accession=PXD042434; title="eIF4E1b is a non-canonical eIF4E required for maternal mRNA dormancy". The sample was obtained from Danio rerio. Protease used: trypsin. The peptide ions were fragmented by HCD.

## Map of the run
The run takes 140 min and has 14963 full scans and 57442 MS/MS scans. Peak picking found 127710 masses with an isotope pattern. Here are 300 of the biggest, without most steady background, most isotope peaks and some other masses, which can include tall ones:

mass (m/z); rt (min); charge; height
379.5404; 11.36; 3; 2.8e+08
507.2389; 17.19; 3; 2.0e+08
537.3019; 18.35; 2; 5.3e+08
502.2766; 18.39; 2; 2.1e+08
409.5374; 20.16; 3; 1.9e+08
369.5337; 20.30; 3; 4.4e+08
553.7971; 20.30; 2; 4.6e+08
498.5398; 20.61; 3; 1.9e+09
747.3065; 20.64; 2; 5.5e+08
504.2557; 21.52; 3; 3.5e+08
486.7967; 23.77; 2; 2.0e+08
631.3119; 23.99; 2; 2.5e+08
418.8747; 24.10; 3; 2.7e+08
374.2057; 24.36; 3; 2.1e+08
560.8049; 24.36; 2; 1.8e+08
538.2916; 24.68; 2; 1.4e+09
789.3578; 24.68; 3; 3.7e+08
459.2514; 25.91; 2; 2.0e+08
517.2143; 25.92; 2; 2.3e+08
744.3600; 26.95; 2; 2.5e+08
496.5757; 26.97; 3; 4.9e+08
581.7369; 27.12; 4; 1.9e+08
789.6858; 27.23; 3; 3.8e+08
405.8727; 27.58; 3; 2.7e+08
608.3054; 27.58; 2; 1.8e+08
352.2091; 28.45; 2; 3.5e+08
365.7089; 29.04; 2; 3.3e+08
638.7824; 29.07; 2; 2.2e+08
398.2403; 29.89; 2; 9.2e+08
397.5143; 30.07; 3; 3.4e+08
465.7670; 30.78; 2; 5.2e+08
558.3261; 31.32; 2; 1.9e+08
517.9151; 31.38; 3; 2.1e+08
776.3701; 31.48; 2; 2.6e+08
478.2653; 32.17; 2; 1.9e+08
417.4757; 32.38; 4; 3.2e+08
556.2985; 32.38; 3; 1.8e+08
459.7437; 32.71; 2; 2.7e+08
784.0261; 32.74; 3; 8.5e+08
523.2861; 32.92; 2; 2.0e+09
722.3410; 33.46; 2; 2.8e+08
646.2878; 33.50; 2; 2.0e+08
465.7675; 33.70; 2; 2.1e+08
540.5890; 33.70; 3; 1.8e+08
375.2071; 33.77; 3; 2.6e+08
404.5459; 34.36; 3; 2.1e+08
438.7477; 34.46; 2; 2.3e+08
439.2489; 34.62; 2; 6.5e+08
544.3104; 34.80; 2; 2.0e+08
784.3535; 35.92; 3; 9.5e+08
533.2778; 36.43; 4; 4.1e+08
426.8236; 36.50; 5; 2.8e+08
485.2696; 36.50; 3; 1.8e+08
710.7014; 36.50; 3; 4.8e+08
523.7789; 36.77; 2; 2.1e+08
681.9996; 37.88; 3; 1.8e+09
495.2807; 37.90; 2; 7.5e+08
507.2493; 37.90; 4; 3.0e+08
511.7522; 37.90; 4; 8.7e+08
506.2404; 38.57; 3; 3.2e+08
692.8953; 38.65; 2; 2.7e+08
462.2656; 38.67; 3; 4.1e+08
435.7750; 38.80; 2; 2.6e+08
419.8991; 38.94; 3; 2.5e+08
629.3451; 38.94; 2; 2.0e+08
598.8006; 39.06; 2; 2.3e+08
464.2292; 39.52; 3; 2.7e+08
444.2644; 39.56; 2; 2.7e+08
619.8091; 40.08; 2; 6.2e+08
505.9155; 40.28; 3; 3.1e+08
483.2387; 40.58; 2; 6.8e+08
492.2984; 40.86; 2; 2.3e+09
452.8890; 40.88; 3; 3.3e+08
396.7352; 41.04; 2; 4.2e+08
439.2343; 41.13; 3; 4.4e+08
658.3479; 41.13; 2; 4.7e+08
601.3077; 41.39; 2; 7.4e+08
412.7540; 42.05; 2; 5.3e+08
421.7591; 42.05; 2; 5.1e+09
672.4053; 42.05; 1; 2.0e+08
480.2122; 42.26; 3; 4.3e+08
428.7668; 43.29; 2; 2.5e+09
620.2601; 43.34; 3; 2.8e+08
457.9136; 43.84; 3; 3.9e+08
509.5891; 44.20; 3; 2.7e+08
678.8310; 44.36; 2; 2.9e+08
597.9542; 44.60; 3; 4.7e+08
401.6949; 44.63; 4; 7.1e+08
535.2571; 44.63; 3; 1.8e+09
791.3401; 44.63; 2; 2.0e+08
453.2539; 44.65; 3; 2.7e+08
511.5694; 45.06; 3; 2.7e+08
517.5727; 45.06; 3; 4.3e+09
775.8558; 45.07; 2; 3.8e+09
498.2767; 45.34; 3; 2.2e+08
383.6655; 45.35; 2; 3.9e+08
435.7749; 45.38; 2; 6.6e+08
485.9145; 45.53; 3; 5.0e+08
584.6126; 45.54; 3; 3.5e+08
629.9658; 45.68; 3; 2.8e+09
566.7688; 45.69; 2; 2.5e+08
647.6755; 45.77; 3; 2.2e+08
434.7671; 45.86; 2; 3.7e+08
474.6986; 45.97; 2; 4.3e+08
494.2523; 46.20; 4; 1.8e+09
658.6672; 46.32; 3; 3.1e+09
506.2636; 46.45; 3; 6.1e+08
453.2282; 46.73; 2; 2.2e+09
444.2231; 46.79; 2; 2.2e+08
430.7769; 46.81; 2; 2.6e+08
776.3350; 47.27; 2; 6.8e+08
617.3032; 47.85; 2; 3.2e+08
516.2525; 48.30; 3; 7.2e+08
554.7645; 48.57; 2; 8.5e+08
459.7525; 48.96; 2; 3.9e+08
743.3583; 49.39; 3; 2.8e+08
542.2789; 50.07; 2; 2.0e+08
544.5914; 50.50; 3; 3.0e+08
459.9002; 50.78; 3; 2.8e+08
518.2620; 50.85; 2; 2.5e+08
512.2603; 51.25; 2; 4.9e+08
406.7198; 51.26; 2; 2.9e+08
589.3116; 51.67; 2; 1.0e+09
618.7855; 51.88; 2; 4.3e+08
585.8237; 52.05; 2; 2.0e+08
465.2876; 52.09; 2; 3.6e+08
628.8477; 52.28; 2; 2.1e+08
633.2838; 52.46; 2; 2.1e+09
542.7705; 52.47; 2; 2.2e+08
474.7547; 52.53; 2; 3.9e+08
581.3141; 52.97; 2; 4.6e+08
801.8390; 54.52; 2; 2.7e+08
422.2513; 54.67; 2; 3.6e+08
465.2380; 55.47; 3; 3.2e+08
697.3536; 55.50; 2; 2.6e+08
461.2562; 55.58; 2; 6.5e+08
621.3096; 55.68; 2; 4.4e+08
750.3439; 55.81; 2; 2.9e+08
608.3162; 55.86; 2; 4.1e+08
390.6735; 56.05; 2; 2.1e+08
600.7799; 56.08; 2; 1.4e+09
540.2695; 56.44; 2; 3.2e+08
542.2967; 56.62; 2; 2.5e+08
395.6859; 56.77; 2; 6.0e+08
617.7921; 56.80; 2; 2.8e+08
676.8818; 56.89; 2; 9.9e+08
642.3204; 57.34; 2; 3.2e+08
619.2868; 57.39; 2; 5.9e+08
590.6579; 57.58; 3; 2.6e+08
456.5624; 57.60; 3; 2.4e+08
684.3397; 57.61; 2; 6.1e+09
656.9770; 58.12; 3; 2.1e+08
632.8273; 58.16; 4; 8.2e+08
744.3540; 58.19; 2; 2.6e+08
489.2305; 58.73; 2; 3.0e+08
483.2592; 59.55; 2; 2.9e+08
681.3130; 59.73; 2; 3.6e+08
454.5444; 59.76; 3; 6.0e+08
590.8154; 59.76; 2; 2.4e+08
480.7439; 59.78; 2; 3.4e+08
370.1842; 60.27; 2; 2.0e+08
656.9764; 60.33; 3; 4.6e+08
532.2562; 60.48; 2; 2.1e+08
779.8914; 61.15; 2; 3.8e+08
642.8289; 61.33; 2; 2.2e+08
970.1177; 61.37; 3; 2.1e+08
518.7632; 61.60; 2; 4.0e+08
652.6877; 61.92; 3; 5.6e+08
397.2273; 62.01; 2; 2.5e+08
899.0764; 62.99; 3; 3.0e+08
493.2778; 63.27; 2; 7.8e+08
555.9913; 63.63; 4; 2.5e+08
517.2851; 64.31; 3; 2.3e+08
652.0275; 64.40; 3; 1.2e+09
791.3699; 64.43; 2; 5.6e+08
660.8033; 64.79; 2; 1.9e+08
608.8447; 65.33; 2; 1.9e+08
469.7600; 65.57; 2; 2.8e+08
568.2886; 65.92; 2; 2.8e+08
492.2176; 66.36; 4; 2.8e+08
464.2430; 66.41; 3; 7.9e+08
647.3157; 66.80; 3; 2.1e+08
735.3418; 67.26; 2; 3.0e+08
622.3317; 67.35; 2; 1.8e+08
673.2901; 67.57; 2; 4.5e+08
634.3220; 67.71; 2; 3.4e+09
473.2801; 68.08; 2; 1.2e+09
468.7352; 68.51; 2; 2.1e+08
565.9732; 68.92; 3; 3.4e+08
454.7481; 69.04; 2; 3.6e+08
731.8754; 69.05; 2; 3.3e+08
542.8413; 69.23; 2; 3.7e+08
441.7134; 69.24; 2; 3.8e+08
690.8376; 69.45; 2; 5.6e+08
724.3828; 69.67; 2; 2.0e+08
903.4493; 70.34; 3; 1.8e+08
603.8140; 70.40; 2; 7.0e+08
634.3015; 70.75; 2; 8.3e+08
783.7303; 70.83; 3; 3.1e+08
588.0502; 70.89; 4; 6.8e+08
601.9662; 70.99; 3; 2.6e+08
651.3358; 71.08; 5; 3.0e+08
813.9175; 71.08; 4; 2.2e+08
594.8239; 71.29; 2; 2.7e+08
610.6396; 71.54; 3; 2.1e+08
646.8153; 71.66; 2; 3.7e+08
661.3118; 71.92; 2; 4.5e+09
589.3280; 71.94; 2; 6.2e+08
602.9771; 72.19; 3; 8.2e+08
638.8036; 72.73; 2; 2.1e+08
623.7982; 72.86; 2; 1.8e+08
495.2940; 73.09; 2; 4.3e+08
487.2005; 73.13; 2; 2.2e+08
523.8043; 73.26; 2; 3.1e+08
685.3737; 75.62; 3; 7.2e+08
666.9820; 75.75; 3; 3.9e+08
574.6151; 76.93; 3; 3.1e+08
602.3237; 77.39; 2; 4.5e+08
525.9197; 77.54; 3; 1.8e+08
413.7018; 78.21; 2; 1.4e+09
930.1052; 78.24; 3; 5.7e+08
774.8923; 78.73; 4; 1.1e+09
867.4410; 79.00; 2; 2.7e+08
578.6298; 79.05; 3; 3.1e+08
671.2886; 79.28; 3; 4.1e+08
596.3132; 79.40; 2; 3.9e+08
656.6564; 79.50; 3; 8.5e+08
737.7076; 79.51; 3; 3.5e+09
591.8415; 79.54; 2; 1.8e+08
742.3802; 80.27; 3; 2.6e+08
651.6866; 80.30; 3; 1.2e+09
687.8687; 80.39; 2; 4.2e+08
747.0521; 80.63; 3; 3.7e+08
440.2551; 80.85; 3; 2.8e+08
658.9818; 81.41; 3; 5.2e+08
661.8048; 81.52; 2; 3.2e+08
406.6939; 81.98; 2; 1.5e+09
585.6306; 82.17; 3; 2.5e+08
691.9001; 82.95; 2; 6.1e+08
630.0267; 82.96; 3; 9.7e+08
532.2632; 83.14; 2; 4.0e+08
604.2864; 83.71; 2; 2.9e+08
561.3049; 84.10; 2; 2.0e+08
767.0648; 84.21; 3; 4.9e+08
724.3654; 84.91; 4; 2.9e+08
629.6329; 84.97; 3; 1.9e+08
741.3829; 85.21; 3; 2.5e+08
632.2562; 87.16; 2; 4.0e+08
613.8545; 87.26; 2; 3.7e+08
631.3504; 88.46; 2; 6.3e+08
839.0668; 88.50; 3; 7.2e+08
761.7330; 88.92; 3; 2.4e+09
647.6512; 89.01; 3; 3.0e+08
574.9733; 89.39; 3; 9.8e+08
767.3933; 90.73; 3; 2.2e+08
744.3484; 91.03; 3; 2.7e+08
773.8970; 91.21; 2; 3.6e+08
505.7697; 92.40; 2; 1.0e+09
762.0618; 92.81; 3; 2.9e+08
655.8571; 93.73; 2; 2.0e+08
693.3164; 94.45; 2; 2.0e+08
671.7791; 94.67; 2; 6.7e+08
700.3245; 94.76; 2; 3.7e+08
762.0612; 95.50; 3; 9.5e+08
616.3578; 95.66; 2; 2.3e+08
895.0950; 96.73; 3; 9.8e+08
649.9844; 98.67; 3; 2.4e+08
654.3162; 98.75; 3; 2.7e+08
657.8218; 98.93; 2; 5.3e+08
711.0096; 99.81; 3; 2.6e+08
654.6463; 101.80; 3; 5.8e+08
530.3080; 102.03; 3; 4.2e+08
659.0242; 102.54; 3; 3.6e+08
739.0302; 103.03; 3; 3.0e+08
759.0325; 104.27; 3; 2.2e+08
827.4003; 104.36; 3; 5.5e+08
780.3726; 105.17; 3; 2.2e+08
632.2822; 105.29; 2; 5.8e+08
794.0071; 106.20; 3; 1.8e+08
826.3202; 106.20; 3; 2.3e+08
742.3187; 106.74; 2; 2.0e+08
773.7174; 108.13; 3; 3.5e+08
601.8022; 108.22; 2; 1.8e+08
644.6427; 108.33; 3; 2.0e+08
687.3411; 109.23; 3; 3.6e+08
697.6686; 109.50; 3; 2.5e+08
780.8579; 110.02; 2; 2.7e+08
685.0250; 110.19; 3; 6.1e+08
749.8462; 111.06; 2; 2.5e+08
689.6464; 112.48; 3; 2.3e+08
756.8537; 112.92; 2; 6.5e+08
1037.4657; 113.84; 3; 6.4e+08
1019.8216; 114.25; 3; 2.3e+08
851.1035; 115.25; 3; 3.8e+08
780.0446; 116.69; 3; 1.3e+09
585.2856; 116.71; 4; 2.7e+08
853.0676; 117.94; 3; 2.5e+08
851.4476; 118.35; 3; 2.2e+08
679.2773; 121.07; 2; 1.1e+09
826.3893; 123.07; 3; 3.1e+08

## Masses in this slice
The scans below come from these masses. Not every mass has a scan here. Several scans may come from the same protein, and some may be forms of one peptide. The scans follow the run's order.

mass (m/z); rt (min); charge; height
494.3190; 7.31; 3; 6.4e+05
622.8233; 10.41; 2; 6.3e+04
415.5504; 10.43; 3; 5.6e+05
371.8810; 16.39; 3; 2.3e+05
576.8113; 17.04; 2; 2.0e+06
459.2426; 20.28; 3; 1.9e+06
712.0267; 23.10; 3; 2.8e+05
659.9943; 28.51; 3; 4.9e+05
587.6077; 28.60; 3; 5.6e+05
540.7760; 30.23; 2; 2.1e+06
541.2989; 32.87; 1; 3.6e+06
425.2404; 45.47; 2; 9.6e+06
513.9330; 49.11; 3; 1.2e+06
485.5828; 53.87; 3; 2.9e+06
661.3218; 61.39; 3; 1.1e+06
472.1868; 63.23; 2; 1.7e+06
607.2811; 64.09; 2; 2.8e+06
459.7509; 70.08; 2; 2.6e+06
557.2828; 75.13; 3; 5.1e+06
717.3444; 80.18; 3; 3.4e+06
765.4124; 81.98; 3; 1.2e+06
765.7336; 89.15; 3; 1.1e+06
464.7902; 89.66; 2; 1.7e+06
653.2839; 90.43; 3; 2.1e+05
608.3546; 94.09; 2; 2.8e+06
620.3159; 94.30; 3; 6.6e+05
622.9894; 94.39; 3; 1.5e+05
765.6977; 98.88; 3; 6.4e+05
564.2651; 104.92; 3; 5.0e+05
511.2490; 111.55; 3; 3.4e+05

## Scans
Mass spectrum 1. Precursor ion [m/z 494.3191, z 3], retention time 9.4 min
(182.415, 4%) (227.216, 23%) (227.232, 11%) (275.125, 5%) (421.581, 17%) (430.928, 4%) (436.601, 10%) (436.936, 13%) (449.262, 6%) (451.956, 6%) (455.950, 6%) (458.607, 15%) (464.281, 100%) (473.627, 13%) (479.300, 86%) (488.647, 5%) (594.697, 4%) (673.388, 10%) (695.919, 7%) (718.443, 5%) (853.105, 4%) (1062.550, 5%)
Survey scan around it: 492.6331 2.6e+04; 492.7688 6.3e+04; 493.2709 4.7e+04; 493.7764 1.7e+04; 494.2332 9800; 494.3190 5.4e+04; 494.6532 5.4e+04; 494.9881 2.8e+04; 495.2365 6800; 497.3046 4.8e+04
Peak labels: none made
Best candidate: unidentified

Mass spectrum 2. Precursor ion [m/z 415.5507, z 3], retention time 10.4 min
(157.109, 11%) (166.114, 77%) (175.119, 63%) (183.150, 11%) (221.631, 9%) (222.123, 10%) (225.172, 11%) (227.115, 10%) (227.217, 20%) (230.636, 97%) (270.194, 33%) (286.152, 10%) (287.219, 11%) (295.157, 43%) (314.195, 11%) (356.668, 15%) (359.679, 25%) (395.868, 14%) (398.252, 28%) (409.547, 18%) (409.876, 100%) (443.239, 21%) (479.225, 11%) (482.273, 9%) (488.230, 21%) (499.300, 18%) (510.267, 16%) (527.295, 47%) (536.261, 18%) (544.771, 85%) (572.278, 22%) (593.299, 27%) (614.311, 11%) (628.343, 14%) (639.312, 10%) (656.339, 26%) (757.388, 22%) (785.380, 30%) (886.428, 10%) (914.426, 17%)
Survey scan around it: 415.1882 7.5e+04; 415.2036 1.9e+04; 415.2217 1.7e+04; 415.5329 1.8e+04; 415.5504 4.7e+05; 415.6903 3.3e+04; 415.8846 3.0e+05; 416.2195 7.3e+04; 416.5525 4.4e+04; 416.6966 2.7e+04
Peak labels:
y(1) +R 175.12
y(2)^2 +R 166.11
y(3)^2 +E 230.64
y(4)^2 +E 295.16
y(5)^2 +E 359.68
y(7)^2 +QE 488.23
y(8)^2 +L 544.77
b(2) +RL 270.19
b(3) +Q 398.25
b(4) +E 527.30
b(5) +E 656.34
b(6) +E 785.38
b(7) +E 914.43
y(1)-H2O 157.11
y(2)-NH3 314.20
y(3)-NH3 443.24
y(3)-H2O^2 221.63
y(3)-NH3^2 222.12
y(4)-NH3 572.28
y(4)-H2O^2 286.15
y(7)-H2O^2 479.23
y(8)-NH3^2 536.26
b(4)-NH3 510.27
b(5)-NH3 639.31
a(4) 499.30
a(5) 628.34
a(6) 757.39
a(7) 886.43
precursor-H2O^3 409.55
precursor-NH3^3 409.88
Best candidate: RLQEEEERR
Match probability: 99%

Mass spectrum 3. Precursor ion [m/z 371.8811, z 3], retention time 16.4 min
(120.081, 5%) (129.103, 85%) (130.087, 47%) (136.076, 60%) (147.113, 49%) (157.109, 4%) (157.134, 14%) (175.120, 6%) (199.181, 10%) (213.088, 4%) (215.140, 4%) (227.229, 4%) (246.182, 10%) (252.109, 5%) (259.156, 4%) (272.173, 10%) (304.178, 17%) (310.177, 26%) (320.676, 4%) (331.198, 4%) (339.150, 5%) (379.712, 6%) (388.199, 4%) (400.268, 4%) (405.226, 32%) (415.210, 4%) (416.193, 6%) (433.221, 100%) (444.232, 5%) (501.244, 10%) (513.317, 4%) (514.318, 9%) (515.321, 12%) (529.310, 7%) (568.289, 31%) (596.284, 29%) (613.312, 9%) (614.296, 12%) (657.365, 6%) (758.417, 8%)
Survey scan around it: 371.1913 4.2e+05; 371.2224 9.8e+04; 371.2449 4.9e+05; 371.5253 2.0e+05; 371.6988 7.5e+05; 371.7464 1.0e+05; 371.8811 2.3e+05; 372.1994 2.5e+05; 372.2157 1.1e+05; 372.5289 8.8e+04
Peak labels:
y(1) +R 175.12
y(2) +P 272.17
y(3) +K 400.27
y(4) +E 529.31
y(5) +Q 657.37
y(6) +T 758.42
y(6)^2 379.71
y(7)^2 +E 444.23
y(1)-H2O 157.11
y(5)-NH3^2 320.68
a(2) 199.18
Best candidate: LIETQEKPR
Match probability: 90%

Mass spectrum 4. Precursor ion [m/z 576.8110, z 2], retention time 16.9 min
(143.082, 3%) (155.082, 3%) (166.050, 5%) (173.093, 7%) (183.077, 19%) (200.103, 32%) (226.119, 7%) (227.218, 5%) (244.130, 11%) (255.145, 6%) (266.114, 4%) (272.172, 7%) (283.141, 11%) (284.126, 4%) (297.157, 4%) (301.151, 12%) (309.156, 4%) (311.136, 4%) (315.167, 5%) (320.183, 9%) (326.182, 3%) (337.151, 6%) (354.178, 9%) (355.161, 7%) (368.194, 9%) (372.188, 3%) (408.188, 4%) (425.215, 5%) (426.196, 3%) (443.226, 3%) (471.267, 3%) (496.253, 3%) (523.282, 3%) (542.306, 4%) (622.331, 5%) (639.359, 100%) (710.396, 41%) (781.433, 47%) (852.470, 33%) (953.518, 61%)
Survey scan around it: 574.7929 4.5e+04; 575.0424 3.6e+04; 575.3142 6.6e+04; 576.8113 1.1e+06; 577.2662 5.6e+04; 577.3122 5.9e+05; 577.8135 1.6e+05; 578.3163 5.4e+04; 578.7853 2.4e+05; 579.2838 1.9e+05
Peak labels:
y(2) +PR 272.17
y(4) +AQ 471.27
y(5) +A 542.31
y(6) +P 639.36
y(6)^2 320.18
y(7) +A 710.40
y(8) +A 781.43
y(9) +A 852.47
y(10) +T 953.52
b(2) +AQ 200.10
b(3) +T 301.15
b(4) +A 372.19
b(5) +A 443.23
y(2)-NH3 255.15
y(6)-NH3 622.33
b(2)-NH3 183.08
b(3)-H2O 283.14
b(3)-NH3 284.13
b(4)-H2O 354.18
b(4)-NH3 355.16
b(5)-H2O 425.22
b(5)-NH3 426.20
b(6)-H2O 496.25
internal-AA 143.08
internal-TA-H2O 155.08
internal-TA 173.09
internal-QP 226.12
internal-TAA 244.13
internal-AQP 297.16
internal-TAAA 315.17
internal-PAAQ 368.19
Best candidate: AQTAAAPAAQPR
Match probability: 99%

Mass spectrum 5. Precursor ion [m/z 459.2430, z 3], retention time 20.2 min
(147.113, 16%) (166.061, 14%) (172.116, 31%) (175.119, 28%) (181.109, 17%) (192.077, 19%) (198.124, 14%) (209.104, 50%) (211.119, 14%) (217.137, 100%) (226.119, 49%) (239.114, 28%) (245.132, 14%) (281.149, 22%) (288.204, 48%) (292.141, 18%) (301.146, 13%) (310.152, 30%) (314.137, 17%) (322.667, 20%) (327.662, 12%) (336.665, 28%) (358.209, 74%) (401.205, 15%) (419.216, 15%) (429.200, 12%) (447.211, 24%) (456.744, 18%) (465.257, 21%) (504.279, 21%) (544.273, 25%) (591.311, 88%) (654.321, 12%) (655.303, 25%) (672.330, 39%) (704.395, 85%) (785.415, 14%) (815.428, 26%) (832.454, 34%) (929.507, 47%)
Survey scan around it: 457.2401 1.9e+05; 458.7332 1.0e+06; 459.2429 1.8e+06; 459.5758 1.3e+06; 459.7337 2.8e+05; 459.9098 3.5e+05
Peak labels:
y(1) +R 175.12
y(2) +I 288.20
y(4) +SE 504.28
y(5) +S 591.31
y(6) +I 704.40
y(7) +Q 832.45
y(8) +P 929.51
y(8)^2 465.26
b(2) +AH 209.10
b(3) +T 310.15
b(4) +H 447.21
b(6)^2 +PQ 336.67
y(7)-NH3 815.43
y(8)-NH3^2 456.74
b(3)-H2O 292.14
b(4)-H2O 429.20
b(6)-NH3 655.30
b(6)-H2O^2 327.66
a(2) 181.11
a(4) 419.22
internal-PQ-CO 198.12
internal-HT-CO 211.12
internal-PQ 226.12
internal-HT 239.11
Best candidate: AHTHPQISSEIR
Match probability: 99%
Another precursor seems to contribute: MLQADPNK [z=2] - y(1) 147.11, b(2) 245.13, y(3) 358.21, y(5) 544.27, y(6) 672.33, y(7) 785.42

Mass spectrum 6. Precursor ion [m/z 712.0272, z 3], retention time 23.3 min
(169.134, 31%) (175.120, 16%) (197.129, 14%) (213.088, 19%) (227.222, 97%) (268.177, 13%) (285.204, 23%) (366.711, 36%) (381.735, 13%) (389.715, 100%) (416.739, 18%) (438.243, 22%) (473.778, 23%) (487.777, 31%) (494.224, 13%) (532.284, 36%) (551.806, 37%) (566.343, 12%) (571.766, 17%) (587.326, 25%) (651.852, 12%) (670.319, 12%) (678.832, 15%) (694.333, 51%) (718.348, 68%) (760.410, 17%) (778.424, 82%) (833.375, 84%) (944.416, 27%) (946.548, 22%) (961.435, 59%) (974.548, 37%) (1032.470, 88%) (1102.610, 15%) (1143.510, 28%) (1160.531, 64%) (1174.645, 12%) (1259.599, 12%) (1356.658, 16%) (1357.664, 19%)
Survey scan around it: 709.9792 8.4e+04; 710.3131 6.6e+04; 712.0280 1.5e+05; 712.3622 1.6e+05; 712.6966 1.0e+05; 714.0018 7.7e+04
Peak labels:
y(1) +R 175.12
y(4) +TQQ 532.28
y(6) +GE 718.35
y(7) +D 833.38
y(8) +Q 961.44
y(9) +A 1032.47
y(10) +Q 1160.53
y(11) +V 1259.60
y(12) +P 1356.66
y(12)^2 678.83
b(2) +RK 285.20
b(5) +PPS 566.34
b(7) +PD 778.42
b(7)^2 389.72
b(8)^2 +P 438.24
b(9) +V 974.55
b(9)^2 487.78
b(10) +Q 1102.61
b(10)^2 551.81
b(11)^2 +A 587.33
y(8)-NH3 944.42
y(10)-NH3 1143.51
y(10)-H2O^2 571.77
y(12)-NH3^2 670.32
b(2)-NH3 268.18
b(7)-H2O 760.41
a(9) 946.55
internal-PV-CO 169.13
internal-PV 197.13
internal-PD 213.09
internal-PPSPD 494.22
y(12) iso1 1357.66
Best candidate: RKPPSPDPVQAQDGETQQR
Match probability: 99%

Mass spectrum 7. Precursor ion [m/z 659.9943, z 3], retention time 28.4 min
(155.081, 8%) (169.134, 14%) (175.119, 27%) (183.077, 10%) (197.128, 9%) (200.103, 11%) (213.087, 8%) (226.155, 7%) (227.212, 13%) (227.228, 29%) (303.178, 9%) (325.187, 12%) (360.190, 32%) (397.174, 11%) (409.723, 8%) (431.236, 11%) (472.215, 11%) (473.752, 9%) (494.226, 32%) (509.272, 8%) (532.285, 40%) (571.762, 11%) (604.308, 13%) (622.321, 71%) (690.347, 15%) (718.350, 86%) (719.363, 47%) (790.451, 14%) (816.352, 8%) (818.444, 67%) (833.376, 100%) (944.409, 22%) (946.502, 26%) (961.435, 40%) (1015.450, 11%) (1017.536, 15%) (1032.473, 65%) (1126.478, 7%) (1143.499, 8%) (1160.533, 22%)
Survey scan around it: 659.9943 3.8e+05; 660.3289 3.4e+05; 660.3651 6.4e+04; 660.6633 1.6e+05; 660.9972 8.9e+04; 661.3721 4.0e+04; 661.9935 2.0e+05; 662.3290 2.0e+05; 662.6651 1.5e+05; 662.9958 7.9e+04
Compared with scan 6, the neutral mass is about 156.10 Da lighter. The peaks in common include that scan's y(1), y(4), y(6), y(7), y(8), y(9) and y(10). Shifted by that mass, divided by the ion's charge: scan 6's b(7) to 622.32 (b(6) here), b(8)^2 to 360.19 (b(7)^2 here), b(9) to 818.44 (b(8) here), b(9)^2 to 409.72 (b(8)^2 here), b(10) to 946.50 (b(9) here).
Peak labels:
y(1) +R 175.12
y(2) +Q 303.18
y(3) +Q 431.24
y(4) +T 532.29
y(6) +GE 718.35
y(7) +D 833.38
y(8) +Q 961.44
y(9) +A 1032.47
y(10) +Q 1160.53
b(2) +KP 226.16
b(6) 622.32
b(7)^2 +P 360.19
b(8) +V 818.44
b(8)^2 409.72
b(9) +Q 946.50
b(9)^2 473.75
b(10) +A 1017.54
b(10)^2 509.27
y(7)-NH3 816.35
y(8)-NH3 944.41
y(8)-H2O^2 472.22
y(9)-NH3 1015.45
y(10)-NH3 1143.50
y(10)-H2O^2 571.76
b(6)-H2O 604.31
a(8) 790.45
internal-PV-CO 169.13
internal-PV 197.13
internal-QA 200.10
internal-PD 213.09
internal-PVQ 325.19
internal-PSPD 397.17
internal-PPSPD 494.23
Best candidate: KPPSPDPVQAQDGETQQR
Match probability: 99%

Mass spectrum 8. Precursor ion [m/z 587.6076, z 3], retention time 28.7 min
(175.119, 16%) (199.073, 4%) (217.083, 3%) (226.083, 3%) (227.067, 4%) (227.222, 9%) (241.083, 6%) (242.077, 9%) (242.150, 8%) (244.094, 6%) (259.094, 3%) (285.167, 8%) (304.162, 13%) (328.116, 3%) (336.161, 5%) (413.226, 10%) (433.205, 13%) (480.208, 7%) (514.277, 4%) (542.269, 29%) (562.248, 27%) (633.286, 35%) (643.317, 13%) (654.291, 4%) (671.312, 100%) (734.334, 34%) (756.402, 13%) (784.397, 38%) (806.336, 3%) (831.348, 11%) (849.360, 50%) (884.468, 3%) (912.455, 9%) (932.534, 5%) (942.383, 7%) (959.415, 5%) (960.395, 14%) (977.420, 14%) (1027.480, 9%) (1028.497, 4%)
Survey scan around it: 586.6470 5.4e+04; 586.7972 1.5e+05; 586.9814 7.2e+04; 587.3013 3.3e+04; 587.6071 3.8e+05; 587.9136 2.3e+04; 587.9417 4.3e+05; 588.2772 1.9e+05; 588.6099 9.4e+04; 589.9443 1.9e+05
Peak labels:
y(1) +R 175.12
y(2) +E 304.16
y(3) +E 433.21
y(4) +E 562.25
y(5) +A 633.29
y(6) +T 734.33
y(7) +D 849.36
y(8) +Q 977.42
b(2) +RQ 285.17
b(3) +Q 413.23
b(4) +E 542.27
b(5) +E 671.31
b(5)^2 336.16
b(6) +L 784.40
b(7) +Q 912.46
b(8) +D 1027.48
y(7)-H2O 831.35
y(8)-H2O 959.42
y(8)-NH3 960.40
y(8)-H2O^2 480.21
b(5)-NH3 654.29
a(4) 514.28
a(5) 643.32
a(6) 756.40
internal-DT-H2O 199.07
internal-DT 217.08
internal-EE-H2O 241.08
internal-LQ 242.15
internal-QD 244.09
internal-EE 259.09
Best candidate: RQQEELQDTAEEER
Match probability: 99%

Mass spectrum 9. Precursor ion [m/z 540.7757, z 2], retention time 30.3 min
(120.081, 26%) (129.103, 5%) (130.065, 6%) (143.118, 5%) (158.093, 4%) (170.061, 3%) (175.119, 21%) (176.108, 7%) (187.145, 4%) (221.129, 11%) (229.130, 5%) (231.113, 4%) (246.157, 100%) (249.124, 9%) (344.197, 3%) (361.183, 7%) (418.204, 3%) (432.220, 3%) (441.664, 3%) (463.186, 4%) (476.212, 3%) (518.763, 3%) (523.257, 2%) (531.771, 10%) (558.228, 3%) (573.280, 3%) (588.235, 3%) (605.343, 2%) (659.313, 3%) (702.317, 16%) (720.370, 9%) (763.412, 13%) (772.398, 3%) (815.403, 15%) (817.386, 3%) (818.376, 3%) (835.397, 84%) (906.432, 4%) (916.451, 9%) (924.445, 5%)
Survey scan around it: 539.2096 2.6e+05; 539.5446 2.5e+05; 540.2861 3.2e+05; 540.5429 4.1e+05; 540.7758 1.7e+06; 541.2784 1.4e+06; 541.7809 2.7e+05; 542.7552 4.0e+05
Peak labels: none made
Best candidate: not identified

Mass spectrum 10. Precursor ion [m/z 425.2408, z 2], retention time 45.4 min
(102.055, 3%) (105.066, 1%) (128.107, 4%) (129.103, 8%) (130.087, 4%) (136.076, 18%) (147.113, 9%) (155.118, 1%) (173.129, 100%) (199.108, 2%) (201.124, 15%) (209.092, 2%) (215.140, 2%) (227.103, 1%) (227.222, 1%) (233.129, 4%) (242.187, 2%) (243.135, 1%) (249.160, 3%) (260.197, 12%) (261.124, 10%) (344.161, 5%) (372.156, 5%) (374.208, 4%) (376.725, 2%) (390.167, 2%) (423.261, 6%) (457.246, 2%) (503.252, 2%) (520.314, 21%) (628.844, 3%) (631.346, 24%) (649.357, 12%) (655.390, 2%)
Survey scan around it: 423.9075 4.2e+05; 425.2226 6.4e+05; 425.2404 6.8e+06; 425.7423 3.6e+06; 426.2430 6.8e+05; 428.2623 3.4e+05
Peak labels:
y(1) +K 147.11
y(2) +L 260.20
y(3) +Y 423.26
y(4) +P 520.31
y(5) +E 649.36
b(2) +SI 201.12
y(1)-H2O 129.10
y(1)-NH3 130.09
y(2)-H2O 242.19
y(5)-H2O 631.35
a(2) 173.13
internal-EP-CO 199.11
internal-EP-H2O 209.09
internal-IE-CO 215.14
internal-EP 227.10
internal-PY-CO 233.13
internal-IE 243.14
internal-PY 261.12
internal-EPY-H2O 372.16
internal-PYL 374.21
internal-EPY 390.17
internal-IEPY 503.25
imm(E) 102.06
imm(Y) 136.08
Best candidate: SIEPYLK
Match probability: 90%

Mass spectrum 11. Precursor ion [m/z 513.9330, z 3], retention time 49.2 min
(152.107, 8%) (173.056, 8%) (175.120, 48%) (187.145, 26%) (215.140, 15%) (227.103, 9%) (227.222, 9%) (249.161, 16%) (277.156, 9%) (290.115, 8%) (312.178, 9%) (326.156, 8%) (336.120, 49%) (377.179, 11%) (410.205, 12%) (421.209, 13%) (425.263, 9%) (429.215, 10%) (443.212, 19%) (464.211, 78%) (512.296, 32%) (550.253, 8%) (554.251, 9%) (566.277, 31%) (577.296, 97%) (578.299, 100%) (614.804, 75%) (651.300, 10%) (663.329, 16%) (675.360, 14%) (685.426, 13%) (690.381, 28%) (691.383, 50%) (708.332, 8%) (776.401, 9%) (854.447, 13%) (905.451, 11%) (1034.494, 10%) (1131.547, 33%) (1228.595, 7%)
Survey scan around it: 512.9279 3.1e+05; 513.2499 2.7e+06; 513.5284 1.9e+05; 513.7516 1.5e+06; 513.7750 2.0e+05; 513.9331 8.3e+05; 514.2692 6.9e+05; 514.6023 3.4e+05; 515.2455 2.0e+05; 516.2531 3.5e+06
Peak labels:
y(1) +R 175.12
y(2) +H 312.18
y(3) +L 425.26
y(4) +S 512.30
y(5) +Y 675.36
y(6) +T 776.40
y(7) +E 905.45
y(8) +E 1034.49
y(9) +P 1131.55
y(9)^2 566.28
y(10)^2 +P 614.80
y(10)^3 410.21
y(11)^2 +P 663.33
b(2) +LT 215.14
a(2) 187.15
internal-PPPE 421.21
internal-PPPEE 550.25
internal-PPEET 554.25
internal-PPPEET 651.30
Best candidate: LTPPPEETYSLHR
Match probability: 99%
Another precursor seems to contribute: GDYLLSSDR [z=2] - b(2) 173.06, b(3) 336.12, y(3) 377.18, y(4) 464.21, y(5) 577.30, y(6) 690.38

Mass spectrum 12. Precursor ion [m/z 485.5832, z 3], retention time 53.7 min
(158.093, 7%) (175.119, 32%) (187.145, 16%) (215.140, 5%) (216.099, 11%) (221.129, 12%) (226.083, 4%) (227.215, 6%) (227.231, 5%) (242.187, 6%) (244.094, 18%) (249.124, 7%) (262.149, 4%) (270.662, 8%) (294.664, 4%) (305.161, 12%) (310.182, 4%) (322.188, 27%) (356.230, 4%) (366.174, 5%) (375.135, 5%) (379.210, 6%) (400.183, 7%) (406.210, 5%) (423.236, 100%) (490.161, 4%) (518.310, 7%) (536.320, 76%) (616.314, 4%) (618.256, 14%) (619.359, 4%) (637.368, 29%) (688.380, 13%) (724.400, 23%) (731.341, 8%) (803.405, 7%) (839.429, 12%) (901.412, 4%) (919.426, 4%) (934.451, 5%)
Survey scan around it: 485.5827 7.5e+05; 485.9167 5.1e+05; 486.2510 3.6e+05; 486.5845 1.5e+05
Peak labels:
y(1) +R 175.12
y(2) +F 322.19
y(3) +T 423.24
y(4) +L 536.32
y(5) +T 637.37
y(6) +S 724.40
y(7) +D 839.43
b(2) +IK 242.19
b(3) +N 356.23
b(5) +EM 616.31
b(6) +D 731.34
b(6)^2 366.17
b(8) +ST 919.43
y(1)-NH3 158.09
y(2)-NH3 305.16
y(3)-NH3 406.21
y(4)-H2O 518.31
y(5)-H2O 619.36
y(5)-H2O^2 310.18
b(8)-H2O 901.41
internal-TL-CO 187.15
internal-TL 215.14
internal-NE-CO 216.10
internal-TF-CO 221.13
internal-NE-H2O 226.08
internal-NE 244.09
internal-TF 249.12
internal-NEM 375.14
internal-NEMD 490.16
Best candidate: IKNEMDSTLTFR
Match probability: 99%

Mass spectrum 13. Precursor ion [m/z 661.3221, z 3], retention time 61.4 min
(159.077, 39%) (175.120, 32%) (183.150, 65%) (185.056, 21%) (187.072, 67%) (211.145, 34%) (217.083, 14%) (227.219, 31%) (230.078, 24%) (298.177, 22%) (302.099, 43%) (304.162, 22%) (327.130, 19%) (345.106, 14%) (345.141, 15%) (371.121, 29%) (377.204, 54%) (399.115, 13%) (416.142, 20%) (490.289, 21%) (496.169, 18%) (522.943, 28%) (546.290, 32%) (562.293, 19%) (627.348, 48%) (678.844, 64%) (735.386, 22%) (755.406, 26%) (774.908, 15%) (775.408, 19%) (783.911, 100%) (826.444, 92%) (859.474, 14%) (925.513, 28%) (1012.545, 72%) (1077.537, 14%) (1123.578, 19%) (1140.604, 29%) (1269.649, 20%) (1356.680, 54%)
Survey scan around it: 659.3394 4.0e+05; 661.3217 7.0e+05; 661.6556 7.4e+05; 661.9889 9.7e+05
Peak labels:
y(3) +TEK 377.20
y(4) +I 490.29
y(5) +H 627.35
y(6) +Q 755.41
y(7) +A 826.44
y(8) +V 925.51
y(9) +S 1012.55
y(10) +Q 1140.60
y(11) +E 1269.65
y(12) +S 1356.68
y(12)^2 678.84
y(13)^2 +L 735.39
y(14)^2 +P 783.91
b(2) +AD 187.07
b(3) +D 302.10
b(4) +N 416.14
y(10)-NH3 1123.58
y(10)-NH3^2 562.29
y(14)-H2O^2 774.91
b(4)-NH3 399.12
b(5)-NH3 496.17
a(2) 159.08
internal-PL-CO 183.15
internal-PL 211.15
internal-SE 217.08
internal-DN 230.08
internal-PLS 298.18
internal-DNP 327.13
internal-DDN 345.11
internal-SEQ 345.14
y(14)-H2O^2 iso1 775.41
Best candidate: ADDNPLSEQSVAQHITEK
Match probability: 99%

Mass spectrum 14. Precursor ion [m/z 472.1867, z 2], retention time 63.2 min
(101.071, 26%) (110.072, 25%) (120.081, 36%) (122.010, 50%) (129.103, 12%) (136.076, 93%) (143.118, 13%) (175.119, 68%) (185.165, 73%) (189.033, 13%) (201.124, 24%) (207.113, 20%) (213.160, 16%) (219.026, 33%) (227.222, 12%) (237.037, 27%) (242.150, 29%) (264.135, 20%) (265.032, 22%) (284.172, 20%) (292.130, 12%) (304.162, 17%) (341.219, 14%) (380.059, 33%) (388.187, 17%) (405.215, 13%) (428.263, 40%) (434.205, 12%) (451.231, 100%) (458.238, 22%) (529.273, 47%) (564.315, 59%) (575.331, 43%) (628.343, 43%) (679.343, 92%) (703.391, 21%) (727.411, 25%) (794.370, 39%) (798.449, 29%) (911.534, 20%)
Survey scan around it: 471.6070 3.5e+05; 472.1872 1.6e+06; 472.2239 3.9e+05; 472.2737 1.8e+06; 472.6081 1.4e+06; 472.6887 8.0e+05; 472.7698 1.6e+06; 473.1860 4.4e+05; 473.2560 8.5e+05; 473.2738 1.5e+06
Peak labels:
y(1) +R 175.12
y(2) +E 304.16
y(3) +F 451.23
y(4) +I 564.32
y(5) +D 679.34
y(6) +D 794.37
b(2) +C[+45.9877]D 265.03
b(3) +D 380.06
y(3)-NH3 434.21
a(1) 122.01
a(2) 237.04
imm(F) 120.08
Best candidate: C[+45.9877]DDIFER
Match probability: 90%
Another precursor seems to contribute: VIQYLAVVASSHK [z=3] - b(2) 213.16, y(2) 284.17, b(3) 341.22, y(4) 458.24, y(5) 529.27, y(6) 628.34, y(7) 727.41, y(8) 798.45, y(9) 911.53

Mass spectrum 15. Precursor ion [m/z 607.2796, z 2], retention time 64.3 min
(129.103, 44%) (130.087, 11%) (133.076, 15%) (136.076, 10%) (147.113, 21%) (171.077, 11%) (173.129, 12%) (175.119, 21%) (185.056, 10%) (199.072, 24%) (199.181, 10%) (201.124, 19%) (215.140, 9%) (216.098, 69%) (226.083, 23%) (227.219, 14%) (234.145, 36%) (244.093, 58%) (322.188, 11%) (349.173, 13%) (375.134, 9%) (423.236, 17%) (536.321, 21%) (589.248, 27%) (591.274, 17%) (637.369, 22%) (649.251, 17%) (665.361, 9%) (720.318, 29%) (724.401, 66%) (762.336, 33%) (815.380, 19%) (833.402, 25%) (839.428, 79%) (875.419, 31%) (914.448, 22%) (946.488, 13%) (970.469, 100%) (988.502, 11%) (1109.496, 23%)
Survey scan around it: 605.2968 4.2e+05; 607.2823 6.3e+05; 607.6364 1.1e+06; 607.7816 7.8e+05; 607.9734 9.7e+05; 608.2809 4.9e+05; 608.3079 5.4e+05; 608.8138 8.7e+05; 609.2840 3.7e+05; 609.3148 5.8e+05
Relative to scan 12, the neutral mass is about 241.18 Da lighter. The peaks in common include scan 12's y(1), y(2), y(3), y(4), y(5), y(6) and y(7). Shifted by that mass: that scan's b(5) to 375.13 (b(3) here).
Peak labels:
y(1) +R 175.12
y(2) +F 322.19
y(3) +T 423.24
y(4) +L 536.32
y(5) +T 637.37
y(6) +S 724.40
y(7) +D 839.43
y(8) +M 970.47
b(2) +NE 244.09
b(3) +M 375.13
b(2)-H2O 226.08
a(2) 216.10
internal-TL 215.14
Best candidate: NEMDSTLTFR
Match probability: 99%

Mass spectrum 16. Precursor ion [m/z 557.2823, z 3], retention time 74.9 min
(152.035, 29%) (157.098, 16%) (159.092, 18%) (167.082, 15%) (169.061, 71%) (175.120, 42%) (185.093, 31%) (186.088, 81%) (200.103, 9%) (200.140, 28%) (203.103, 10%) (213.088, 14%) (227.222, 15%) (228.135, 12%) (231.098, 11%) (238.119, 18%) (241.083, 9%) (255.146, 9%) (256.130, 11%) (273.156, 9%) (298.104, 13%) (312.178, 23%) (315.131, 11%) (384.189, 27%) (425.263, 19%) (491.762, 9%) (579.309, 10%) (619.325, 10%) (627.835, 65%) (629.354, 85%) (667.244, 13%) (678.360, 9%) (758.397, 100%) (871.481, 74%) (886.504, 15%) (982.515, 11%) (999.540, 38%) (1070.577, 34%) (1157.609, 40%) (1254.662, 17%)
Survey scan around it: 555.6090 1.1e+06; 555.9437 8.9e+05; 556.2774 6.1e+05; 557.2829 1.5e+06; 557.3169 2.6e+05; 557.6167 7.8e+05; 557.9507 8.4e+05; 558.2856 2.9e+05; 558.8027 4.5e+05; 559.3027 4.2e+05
Peak labels:
y(1) +R 175.12
y(2) +H 312.18
y(3) +L 425.26
y(5) +GF 629.35
y(6) +E 758.40
y(7) +L 871.48
y(8) +Q 999.54
y(9) +A 1070.58
y(10) +S 1157.61
y(10)^2 579.31
y(11) +P 1254.66
y(11)^2 627.84
y(12)^2 +T 678.36
b(2) +GQ 186.09
b(3) +E 315.13
y(8)-NH3 982.52
y(8)-NH3^2 491.76
y(11)-NH3^2 619.33
b(2)-NH3 169.06
b(3)-NH3 298.10
internal-PS-CO 157.10
internal-PS-H2O 167.08
internal-PS 185.09
internal-AQ 200.10
internal-ET-CO 203.10
internal-ET-H2O 213.09
internal-ET 231.10
internal-PSA-H2O 238.12
internal-PSA 256.13
internal-PSAQ 384.19
Best candidate: GQETPSAQLEGFLHR
Match probability: 99%

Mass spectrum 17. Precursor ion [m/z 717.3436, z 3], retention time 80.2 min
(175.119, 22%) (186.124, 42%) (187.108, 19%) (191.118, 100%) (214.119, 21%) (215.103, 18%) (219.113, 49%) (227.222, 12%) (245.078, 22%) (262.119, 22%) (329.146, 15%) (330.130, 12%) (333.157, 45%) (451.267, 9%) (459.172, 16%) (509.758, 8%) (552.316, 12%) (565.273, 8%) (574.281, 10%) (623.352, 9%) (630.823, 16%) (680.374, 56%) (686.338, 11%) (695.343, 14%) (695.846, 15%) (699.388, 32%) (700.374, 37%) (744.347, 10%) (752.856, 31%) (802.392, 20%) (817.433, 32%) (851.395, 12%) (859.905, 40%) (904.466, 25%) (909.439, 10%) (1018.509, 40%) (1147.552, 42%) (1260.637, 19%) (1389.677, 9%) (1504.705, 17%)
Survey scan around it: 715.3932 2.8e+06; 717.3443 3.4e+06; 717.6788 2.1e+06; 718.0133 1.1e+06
Peak labels: none made
Best candidate: no confident match

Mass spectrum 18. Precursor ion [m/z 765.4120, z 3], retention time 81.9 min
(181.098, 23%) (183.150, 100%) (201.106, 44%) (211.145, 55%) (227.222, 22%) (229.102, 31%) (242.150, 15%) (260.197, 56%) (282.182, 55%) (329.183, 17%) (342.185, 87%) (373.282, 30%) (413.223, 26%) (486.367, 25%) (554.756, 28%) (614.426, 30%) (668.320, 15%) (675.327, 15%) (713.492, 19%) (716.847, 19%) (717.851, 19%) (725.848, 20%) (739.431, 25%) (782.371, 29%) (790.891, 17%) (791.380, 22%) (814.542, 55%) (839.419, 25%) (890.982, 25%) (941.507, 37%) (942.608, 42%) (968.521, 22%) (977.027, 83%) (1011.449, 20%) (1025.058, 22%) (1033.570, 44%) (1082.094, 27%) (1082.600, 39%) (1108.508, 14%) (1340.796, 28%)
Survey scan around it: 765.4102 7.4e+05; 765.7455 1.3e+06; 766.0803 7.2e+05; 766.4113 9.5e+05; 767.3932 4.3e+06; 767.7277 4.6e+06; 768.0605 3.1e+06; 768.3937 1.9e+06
Peak labels:
y(2) +IK 260.20
y(3) +L 373.28
y(4) +L 486.37
y(5) +Q 614.43
y(6) +V 713.49
y(7) +T 814.54
y(8) +Q 942.61
y(12) 1340.80
y(13)^2 +H 739.43
y(16)^2 +STD 890.98
y(17)^2 +T 941.51
y(18)^2 +A 977.03
y(19)^2 +L 1033.57
y(20)^2 +P 1082.09
b(2) +MP 229.10
b(3) +L 342.19
b(4) +A 413.22
b(15)^2 791.38
y(18)-NH3^2 968.52
y(19)-NH3^2 1025.06
b(15)-H2O^2 782.37
a(2) 201.11
internal-PL-CO 183.15
internal-PL 211.15
internal-LQ 242.15
internal-PLA 282.18
internal-QTV 329.18
y(20)^2 iso1 1082.60
Best candidate: MPLATSTDHGNNLQTVQLLIK
Match probability: 99%

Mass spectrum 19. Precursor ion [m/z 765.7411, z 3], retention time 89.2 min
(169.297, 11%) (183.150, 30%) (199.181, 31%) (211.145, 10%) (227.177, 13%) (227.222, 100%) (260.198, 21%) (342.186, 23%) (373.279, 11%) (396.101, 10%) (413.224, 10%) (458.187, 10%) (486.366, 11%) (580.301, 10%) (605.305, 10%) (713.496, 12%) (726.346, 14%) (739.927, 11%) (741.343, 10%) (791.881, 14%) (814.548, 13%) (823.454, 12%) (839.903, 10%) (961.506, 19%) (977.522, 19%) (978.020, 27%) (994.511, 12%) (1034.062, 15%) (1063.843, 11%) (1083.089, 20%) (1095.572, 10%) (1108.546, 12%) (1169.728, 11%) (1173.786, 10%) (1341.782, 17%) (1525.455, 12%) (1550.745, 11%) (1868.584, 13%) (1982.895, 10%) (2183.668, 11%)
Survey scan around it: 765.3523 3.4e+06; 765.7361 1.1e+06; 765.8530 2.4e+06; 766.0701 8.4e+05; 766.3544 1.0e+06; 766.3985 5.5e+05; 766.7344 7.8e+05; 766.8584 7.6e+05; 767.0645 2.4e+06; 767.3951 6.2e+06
Relative to scan 18, this peptide measures about 0.99 Da heavier. The peaks in common include that scan's b(3), b(4), y(2), y(3), y(4), y(6) and y(7). Moved by the same mass, divided by the ion's charge: that scan's y(12) to 1341.78, y(13)^2 to 739.93, y(18)^2 to 977.52, y(19)^2 to 1034.06.
Peak labels:
y(2) +IK 260.20
y(3) +L 373.28
y(4) +L 486.37
y(6) +VQ 713.50
y(7) +T 814.55
y(10) +NLQ 1169.73
y(12) +GN[+0.9840] 1341.78
y(13)^2 +H 739.93
y(18)^2 977.52
y(19)^2 +L 1034.06
b(3) +MPL 342.19
b(4) +A 413.22
b(14)^2 741.34
y(18)^2 iso1 978.02
Best candidate: MPLATSTDHGN[+0.9840]NLQTVQLLIK
Match probability: 85%
Alternatives: MPLATSTDHGNN[+0.9840]LQTVQLLIK 10%
Localization is not certain.

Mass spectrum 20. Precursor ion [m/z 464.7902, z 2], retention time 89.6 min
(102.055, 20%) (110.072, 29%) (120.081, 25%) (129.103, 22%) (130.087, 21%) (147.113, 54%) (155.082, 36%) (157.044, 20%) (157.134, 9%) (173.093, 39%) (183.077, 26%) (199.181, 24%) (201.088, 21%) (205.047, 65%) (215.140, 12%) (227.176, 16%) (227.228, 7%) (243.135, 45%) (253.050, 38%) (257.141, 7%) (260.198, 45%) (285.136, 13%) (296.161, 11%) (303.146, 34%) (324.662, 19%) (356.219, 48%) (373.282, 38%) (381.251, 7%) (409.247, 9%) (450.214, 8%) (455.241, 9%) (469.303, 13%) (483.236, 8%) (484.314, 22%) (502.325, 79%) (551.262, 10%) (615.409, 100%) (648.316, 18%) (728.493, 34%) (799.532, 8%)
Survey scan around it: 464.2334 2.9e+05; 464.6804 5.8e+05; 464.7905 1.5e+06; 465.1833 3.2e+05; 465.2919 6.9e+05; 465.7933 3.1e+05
Peak labels:
y(1) +K 147.11
y(2) +L 260.20
y(3) +L 373.28
y(4) +E 502.33
y(5) +L 615.41
y(6) +L 728.49
y(7) +A 799.53
b(2) +EA 201.09
y(1)-H2O 129.10
y(1)-NH3 130.09
y(4)-H2O 484.31
b(2)-H2O 183.08
b(3)-H2O 296.16
b(4)-H2O 409.25
a(1) 102.06
a(2) 173.09
internal-LL-CO 199.18
internal-LE-CO 215.14
internal-LL 227.18
internal-LE 243.14
internal-LLE 356.22
internal-LLEL 469.30
Best candidate: EALLELLK
Match probability: 99%

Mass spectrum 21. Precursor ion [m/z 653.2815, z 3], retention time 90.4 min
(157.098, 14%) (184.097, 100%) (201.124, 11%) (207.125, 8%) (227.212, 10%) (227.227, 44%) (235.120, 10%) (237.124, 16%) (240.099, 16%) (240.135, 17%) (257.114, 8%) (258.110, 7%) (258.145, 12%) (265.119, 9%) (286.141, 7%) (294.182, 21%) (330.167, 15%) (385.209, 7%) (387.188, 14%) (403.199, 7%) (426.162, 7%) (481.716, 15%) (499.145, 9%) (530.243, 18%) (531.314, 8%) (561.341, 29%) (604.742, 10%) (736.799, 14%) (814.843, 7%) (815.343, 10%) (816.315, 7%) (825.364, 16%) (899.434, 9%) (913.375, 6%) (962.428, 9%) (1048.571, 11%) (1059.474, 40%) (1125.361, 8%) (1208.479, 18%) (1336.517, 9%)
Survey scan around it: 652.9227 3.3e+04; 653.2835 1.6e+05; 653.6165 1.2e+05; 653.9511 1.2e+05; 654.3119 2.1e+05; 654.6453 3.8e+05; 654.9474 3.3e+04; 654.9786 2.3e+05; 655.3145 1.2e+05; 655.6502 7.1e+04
Peak labels: none made
Best candidate: not identified

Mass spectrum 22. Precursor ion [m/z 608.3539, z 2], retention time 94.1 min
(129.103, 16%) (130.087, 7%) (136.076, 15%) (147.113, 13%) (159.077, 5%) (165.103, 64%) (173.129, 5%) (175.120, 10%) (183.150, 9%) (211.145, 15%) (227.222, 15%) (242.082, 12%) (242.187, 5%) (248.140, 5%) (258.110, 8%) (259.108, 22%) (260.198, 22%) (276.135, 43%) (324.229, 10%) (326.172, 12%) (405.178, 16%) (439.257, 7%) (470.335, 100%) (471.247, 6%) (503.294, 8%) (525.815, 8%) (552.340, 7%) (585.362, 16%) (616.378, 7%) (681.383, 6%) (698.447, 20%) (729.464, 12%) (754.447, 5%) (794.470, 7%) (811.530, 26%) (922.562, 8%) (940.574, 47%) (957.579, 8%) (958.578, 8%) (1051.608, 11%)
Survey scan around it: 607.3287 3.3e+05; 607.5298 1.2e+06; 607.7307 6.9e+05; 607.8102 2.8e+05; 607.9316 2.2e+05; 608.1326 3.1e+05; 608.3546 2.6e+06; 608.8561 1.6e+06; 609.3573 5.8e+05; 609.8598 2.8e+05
Peak labels:
y(1) +K 147.11
y(2) +L 260.20
y(4) +PL 470.34
y(5) +D 585.36
y(6) +L 698.45
y(7) +L 811.53
y(8) +E 940.57
b(2) +FQ 276.14
b(3) +E 405.18
y(1)-H2O 129.10
y(1)-NH3 130.09
y(2)-H2O 242.19
y(8)-H2O 922.56
y(9)-NH3 1051.61
y(9)-H2O^2 525.82
b(2)-NH3 259.11
a(2) 248.14
internal-PL-CO 183.15
internal-PL 211.15
internal-QE 258.11
internal-PLL 324.23
internal-LDP 326.17
internal-LLDP 439.26
internal-ELLD 471.25
Best candidate: FQELLDPLLK
Match probability: 99%

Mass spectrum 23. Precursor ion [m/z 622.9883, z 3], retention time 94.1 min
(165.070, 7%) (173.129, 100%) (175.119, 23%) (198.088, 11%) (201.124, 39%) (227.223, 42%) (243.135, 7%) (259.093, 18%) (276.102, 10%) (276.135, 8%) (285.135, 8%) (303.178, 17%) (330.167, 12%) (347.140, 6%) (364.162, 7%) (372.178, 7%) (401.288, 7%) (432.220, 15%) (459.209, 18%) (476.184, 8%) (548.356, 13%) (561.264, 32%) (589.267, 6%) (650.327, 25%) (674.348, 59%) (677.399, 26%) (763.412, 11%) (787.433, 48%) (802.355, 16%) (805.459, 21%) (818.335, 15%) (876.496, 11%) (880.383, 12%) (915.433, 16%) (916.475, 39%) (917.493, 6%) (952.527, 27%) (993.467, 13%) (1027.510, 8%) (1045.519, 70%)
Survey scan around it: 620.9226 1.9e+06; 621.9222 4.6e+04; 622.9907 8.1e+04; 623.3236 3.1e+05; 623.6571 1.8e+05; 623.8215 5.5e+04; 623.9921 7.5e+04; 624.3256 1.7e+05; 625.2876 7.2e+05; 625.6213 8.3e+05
Peak labels:
y(1) +R 175.12
y(3) +LL 401.29
y(4) +F 548.36
y(5) +E 677.40
y(6) +Q 805.46
y(7) +F 952.53
y(13)^2 763.41
b(2) +FH 285.14
b(8) 802.36
b(9) +L 915.43
b(7)-H2O^2 364.16
Best candidate: FHGSSQTGLFQEFLLR
Match probability: 99%

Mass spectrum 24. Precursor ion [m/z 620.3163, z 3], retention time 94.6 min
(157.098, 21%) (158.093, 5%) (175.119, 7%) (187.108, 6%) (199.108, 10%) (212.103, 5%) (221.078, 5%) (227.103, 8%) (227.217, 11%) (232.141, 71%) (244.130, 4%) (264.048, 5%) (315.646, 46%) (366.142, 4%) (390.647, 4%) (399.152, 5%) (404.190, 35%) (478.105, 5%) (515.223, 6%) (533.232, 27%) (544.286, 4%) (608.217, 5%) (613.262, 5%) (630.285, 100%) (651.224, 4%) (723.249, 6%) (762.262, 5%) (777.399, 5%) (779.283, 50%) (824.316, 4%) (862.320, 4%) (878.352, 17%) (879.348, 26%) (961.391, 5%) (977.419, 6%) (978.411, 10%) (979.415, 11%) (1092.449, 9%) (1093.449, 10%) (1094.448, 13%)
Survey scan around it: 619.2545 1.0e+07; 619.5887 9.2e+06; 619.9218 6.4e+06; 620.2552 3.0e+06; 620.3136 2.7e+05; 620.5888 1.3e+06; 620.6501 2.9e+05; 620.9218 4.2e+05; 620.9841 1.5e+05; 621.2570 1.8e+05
Peak labels:
y(7) 777.40
y(10)^2 +PNV 544.29
Best candidate: GHPFFSVPNVVDELSSK
Match probability: 55%

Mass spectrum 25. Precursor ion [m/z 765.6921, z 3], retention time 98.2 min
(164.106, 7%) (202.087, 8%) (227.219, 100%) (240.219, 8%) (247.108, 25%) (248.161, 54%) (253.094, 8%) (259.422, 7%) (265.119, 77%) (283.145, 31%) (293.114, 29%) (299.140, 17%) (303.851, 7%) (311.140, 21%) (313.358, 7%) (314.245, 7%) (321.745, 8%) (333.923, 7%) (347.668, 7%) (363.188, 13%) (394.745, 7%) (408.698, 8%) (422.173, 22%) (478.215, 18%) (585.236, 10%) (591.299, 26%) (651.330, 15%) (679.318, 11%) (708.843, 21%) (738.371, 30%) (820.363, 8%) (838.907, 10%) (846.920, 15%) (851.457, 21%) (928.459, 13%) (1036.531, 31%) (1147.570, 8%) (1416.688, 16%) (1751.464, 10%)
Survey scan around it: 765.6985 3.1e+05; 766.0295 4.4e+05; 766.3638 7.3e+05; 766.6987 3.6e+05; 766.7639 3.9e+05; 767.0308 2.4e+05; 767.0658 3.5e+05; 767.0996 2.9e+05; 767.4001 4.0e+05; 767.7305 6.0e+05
Peak labels:
y(2) +TK 248.16
y(3) +D 363.19
y(4) +D 478.22
y(5) +L 591.30
y(6) +F 738.37
y(7) +L 851.46
y(9) +GQ 1036.53
y(11)^2 +HQ 651.33
y(12) +D 1416.69
y(12)^2 708.84
y(14)^2 +YI 846.92
b(2) +EY 293.11
y(10)-NH3 1147.57
b(3)-H2O 422.17
b(4)-H2O 585.24
a(2) 265.12
internal-DH 253.09
internal-YF-CO 283.15
internal-YF 311.14
Best candidate: EYFYYIDHQGQLFLDDTK
Match probability: 99%

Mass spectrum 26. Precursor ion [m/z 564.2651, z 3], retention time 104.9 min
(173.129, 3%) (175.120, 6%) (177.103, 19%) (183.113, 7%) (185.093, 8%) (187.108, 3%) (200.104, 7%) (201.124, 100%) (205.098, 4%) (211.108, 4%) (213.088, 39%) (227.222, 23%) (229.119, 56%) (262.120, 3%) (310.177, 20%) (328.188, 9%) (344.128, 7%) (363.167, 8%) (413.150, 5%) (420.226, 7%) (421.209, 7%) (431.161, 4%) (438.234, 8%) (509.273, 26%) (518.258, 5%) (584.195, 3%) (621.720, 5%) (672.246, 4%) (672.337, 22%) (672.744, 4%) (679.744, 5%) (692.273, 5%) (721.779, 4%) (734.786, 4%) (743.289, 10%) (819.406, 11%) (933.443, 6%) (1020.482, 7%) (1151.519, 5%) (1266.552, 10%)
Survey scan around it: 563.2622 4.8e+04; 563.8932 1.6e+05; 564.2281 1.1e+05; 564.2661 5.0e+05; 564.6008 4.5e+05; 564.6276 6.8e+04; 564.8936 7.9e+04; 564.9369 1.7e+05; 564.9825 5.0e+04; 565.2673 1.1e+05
Peak labels:
y(2) +YK 310.18
y(3) +Q 438.23
y(4) +A 509.27
y(5) +Y 672.34
y(6) +F 819.41
y(7) +N 933.44
y(8) +S 1020.48
y(9) +M 1151.52
y(10) +D 1266.55
b(2) +DL 229.12
b(3) +V 328.19
y(3)-H2O 420.23
y(3)-NH3 421.21
b(2)-H2O 211.11
a(2) 201.12
internal-PD-CO 185.09
internal-AQ 200.10
internal-PD 213.09
internal-NF 262.12
internal-PDM 344.13
internal-YAQ 363.17
internal-PDMS 431.16
internal-PDMSNF 692.27
Best candidate: DLVPDMSNFYAQYK
Match probability: 99%

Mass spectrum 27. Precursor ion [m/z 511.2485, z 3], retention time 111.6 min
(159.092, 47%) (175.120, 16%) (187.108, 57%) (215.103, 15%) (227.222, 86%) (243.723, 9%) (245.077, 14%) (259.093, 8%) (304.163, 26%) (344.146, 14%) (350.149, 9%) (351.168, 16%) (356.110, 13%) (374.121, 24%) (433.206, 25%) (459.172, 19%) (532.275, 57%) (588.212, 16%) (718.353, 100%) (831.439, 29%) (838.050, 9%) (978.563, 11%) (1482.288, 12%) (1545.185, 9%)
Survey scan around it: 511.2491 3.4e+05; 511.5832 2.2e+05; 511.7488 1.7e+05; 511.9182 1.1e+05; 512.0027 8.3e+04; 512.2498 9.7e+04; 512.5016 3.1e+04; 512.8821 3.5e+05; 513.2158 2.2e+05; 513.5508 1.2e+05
Peak labels:
y(1) +R 175.12
y(2) +E 304.16
y(3) +E 433.21
y(4) +V 532.28
y(5) +W 718.35
y(6) +L 831.44
b(2) +DV 215.10
b(3) +E 344.15
b(4) +D 459.17
b(5) +E 588.21
y(5)-NH3^2 351.17
a(2) 187.11
internal-ED 245.08
internal-EE 259.09
internal-EDE-H2O 356.11
internal-EDE 374.12
imm(W) 159.09
Best candidate: DVEDEILWVEER
Match probability: 99%

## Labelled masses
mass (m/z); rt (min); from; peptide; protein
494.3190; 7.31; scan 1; no label; -
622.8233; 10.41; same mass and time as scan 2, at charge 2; RLQEEEERR; sptbn1
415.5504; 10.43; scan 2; RLQEEEERR; sptbn1
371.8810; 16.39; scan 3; LIETQEKPR; sptbn1
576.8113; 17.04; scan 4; AQTAAAPAAQPR; sdhb
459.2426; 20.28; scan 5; AHTHPQISSEIR; bysl
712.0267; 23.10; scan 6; RKPPSPDPVQAQDGETQQR; sptbn1
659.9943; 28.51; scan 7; KPPSPDPVQAQDGETQQR; sptbn1
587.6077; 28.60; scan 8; RQQEELQDTAEEER; bysl
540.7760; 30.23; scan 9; no label; -
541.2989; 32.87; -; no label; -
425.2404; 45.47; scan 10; SIEPYLK; sdhb
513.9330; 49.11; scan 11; LTPPPEETYSLHR; coq8ab
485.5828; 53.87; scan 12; IKNEMDSTLTFR; sdhb
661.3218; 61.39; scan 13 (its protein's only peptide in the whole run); ADDNPLSEQSVAQHITEK; copz2 (rests on one peptide)
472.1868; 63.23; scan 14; C[+45.9877]DDIFER; sptbn1
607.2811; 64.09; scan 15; NEMDSTLTFR; sdhb
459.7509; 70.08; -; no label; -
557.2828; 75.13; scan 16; GQETPSAQLEGFLHR; sptbn1
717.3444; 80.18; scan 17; no label; -
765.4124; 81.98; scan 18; MPLATSTDHGNNLQTVQLLIK; sptbn1
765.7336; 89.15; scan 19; MPLATSTDHGN[+0.9840]NLQTVQLLIK (site uncertain); sptbn1
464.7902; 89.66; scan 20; EALLELLK; bysl
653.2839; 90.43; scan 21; no label; -
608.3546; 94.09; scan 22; FQELLDPLLK; sptbn1
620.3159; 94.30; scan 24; GHPFFSVPNVVDELSSK (uncertain); coq8ab, if the peptide is right
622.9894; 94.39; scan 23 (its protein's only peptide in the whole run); FHGSSQTGLFQEFLLR; rad17 (rests on one peptide)
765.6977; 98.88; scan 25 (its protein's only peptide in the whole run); EYFYYIDHQGQLFLDDTK; Si:ch1073-287p18.1 (B8JMG6) (rests on one peptide)
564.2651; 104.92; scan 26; DLVPDMSNFYAQYK; sdhb
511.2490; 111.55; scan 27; DVEDEILWVEER; sptbn1

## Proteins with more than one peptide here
- Scans 2, 3, 6, 7, 14, 16, 18, 19, 22 and 27: 9 peptides of Spectrin beta chain (sptbn1, A0AB13A3L2). These scans cover residues 1388-1397, 1414-1446, 1462-1468, 1853-1861, 2009-2036 and 2096-2110 of its 2272 residues.
- Scans 4, 10, 12, 15 and 26: 5 peptides of Succinate dehydrogenase [ubiquinone] iron-sulfur subunit, mitochondrial (sdhb, A5PL98). These scans cover residues 26-37, 78-89 and 137-157 of its 280 residues.
- Scans 5, 8 and 20: 3 peptides of Bystin (bysl, Q7T3F8). These scans cover residues 59-72 and 382-401 of its 422 residues.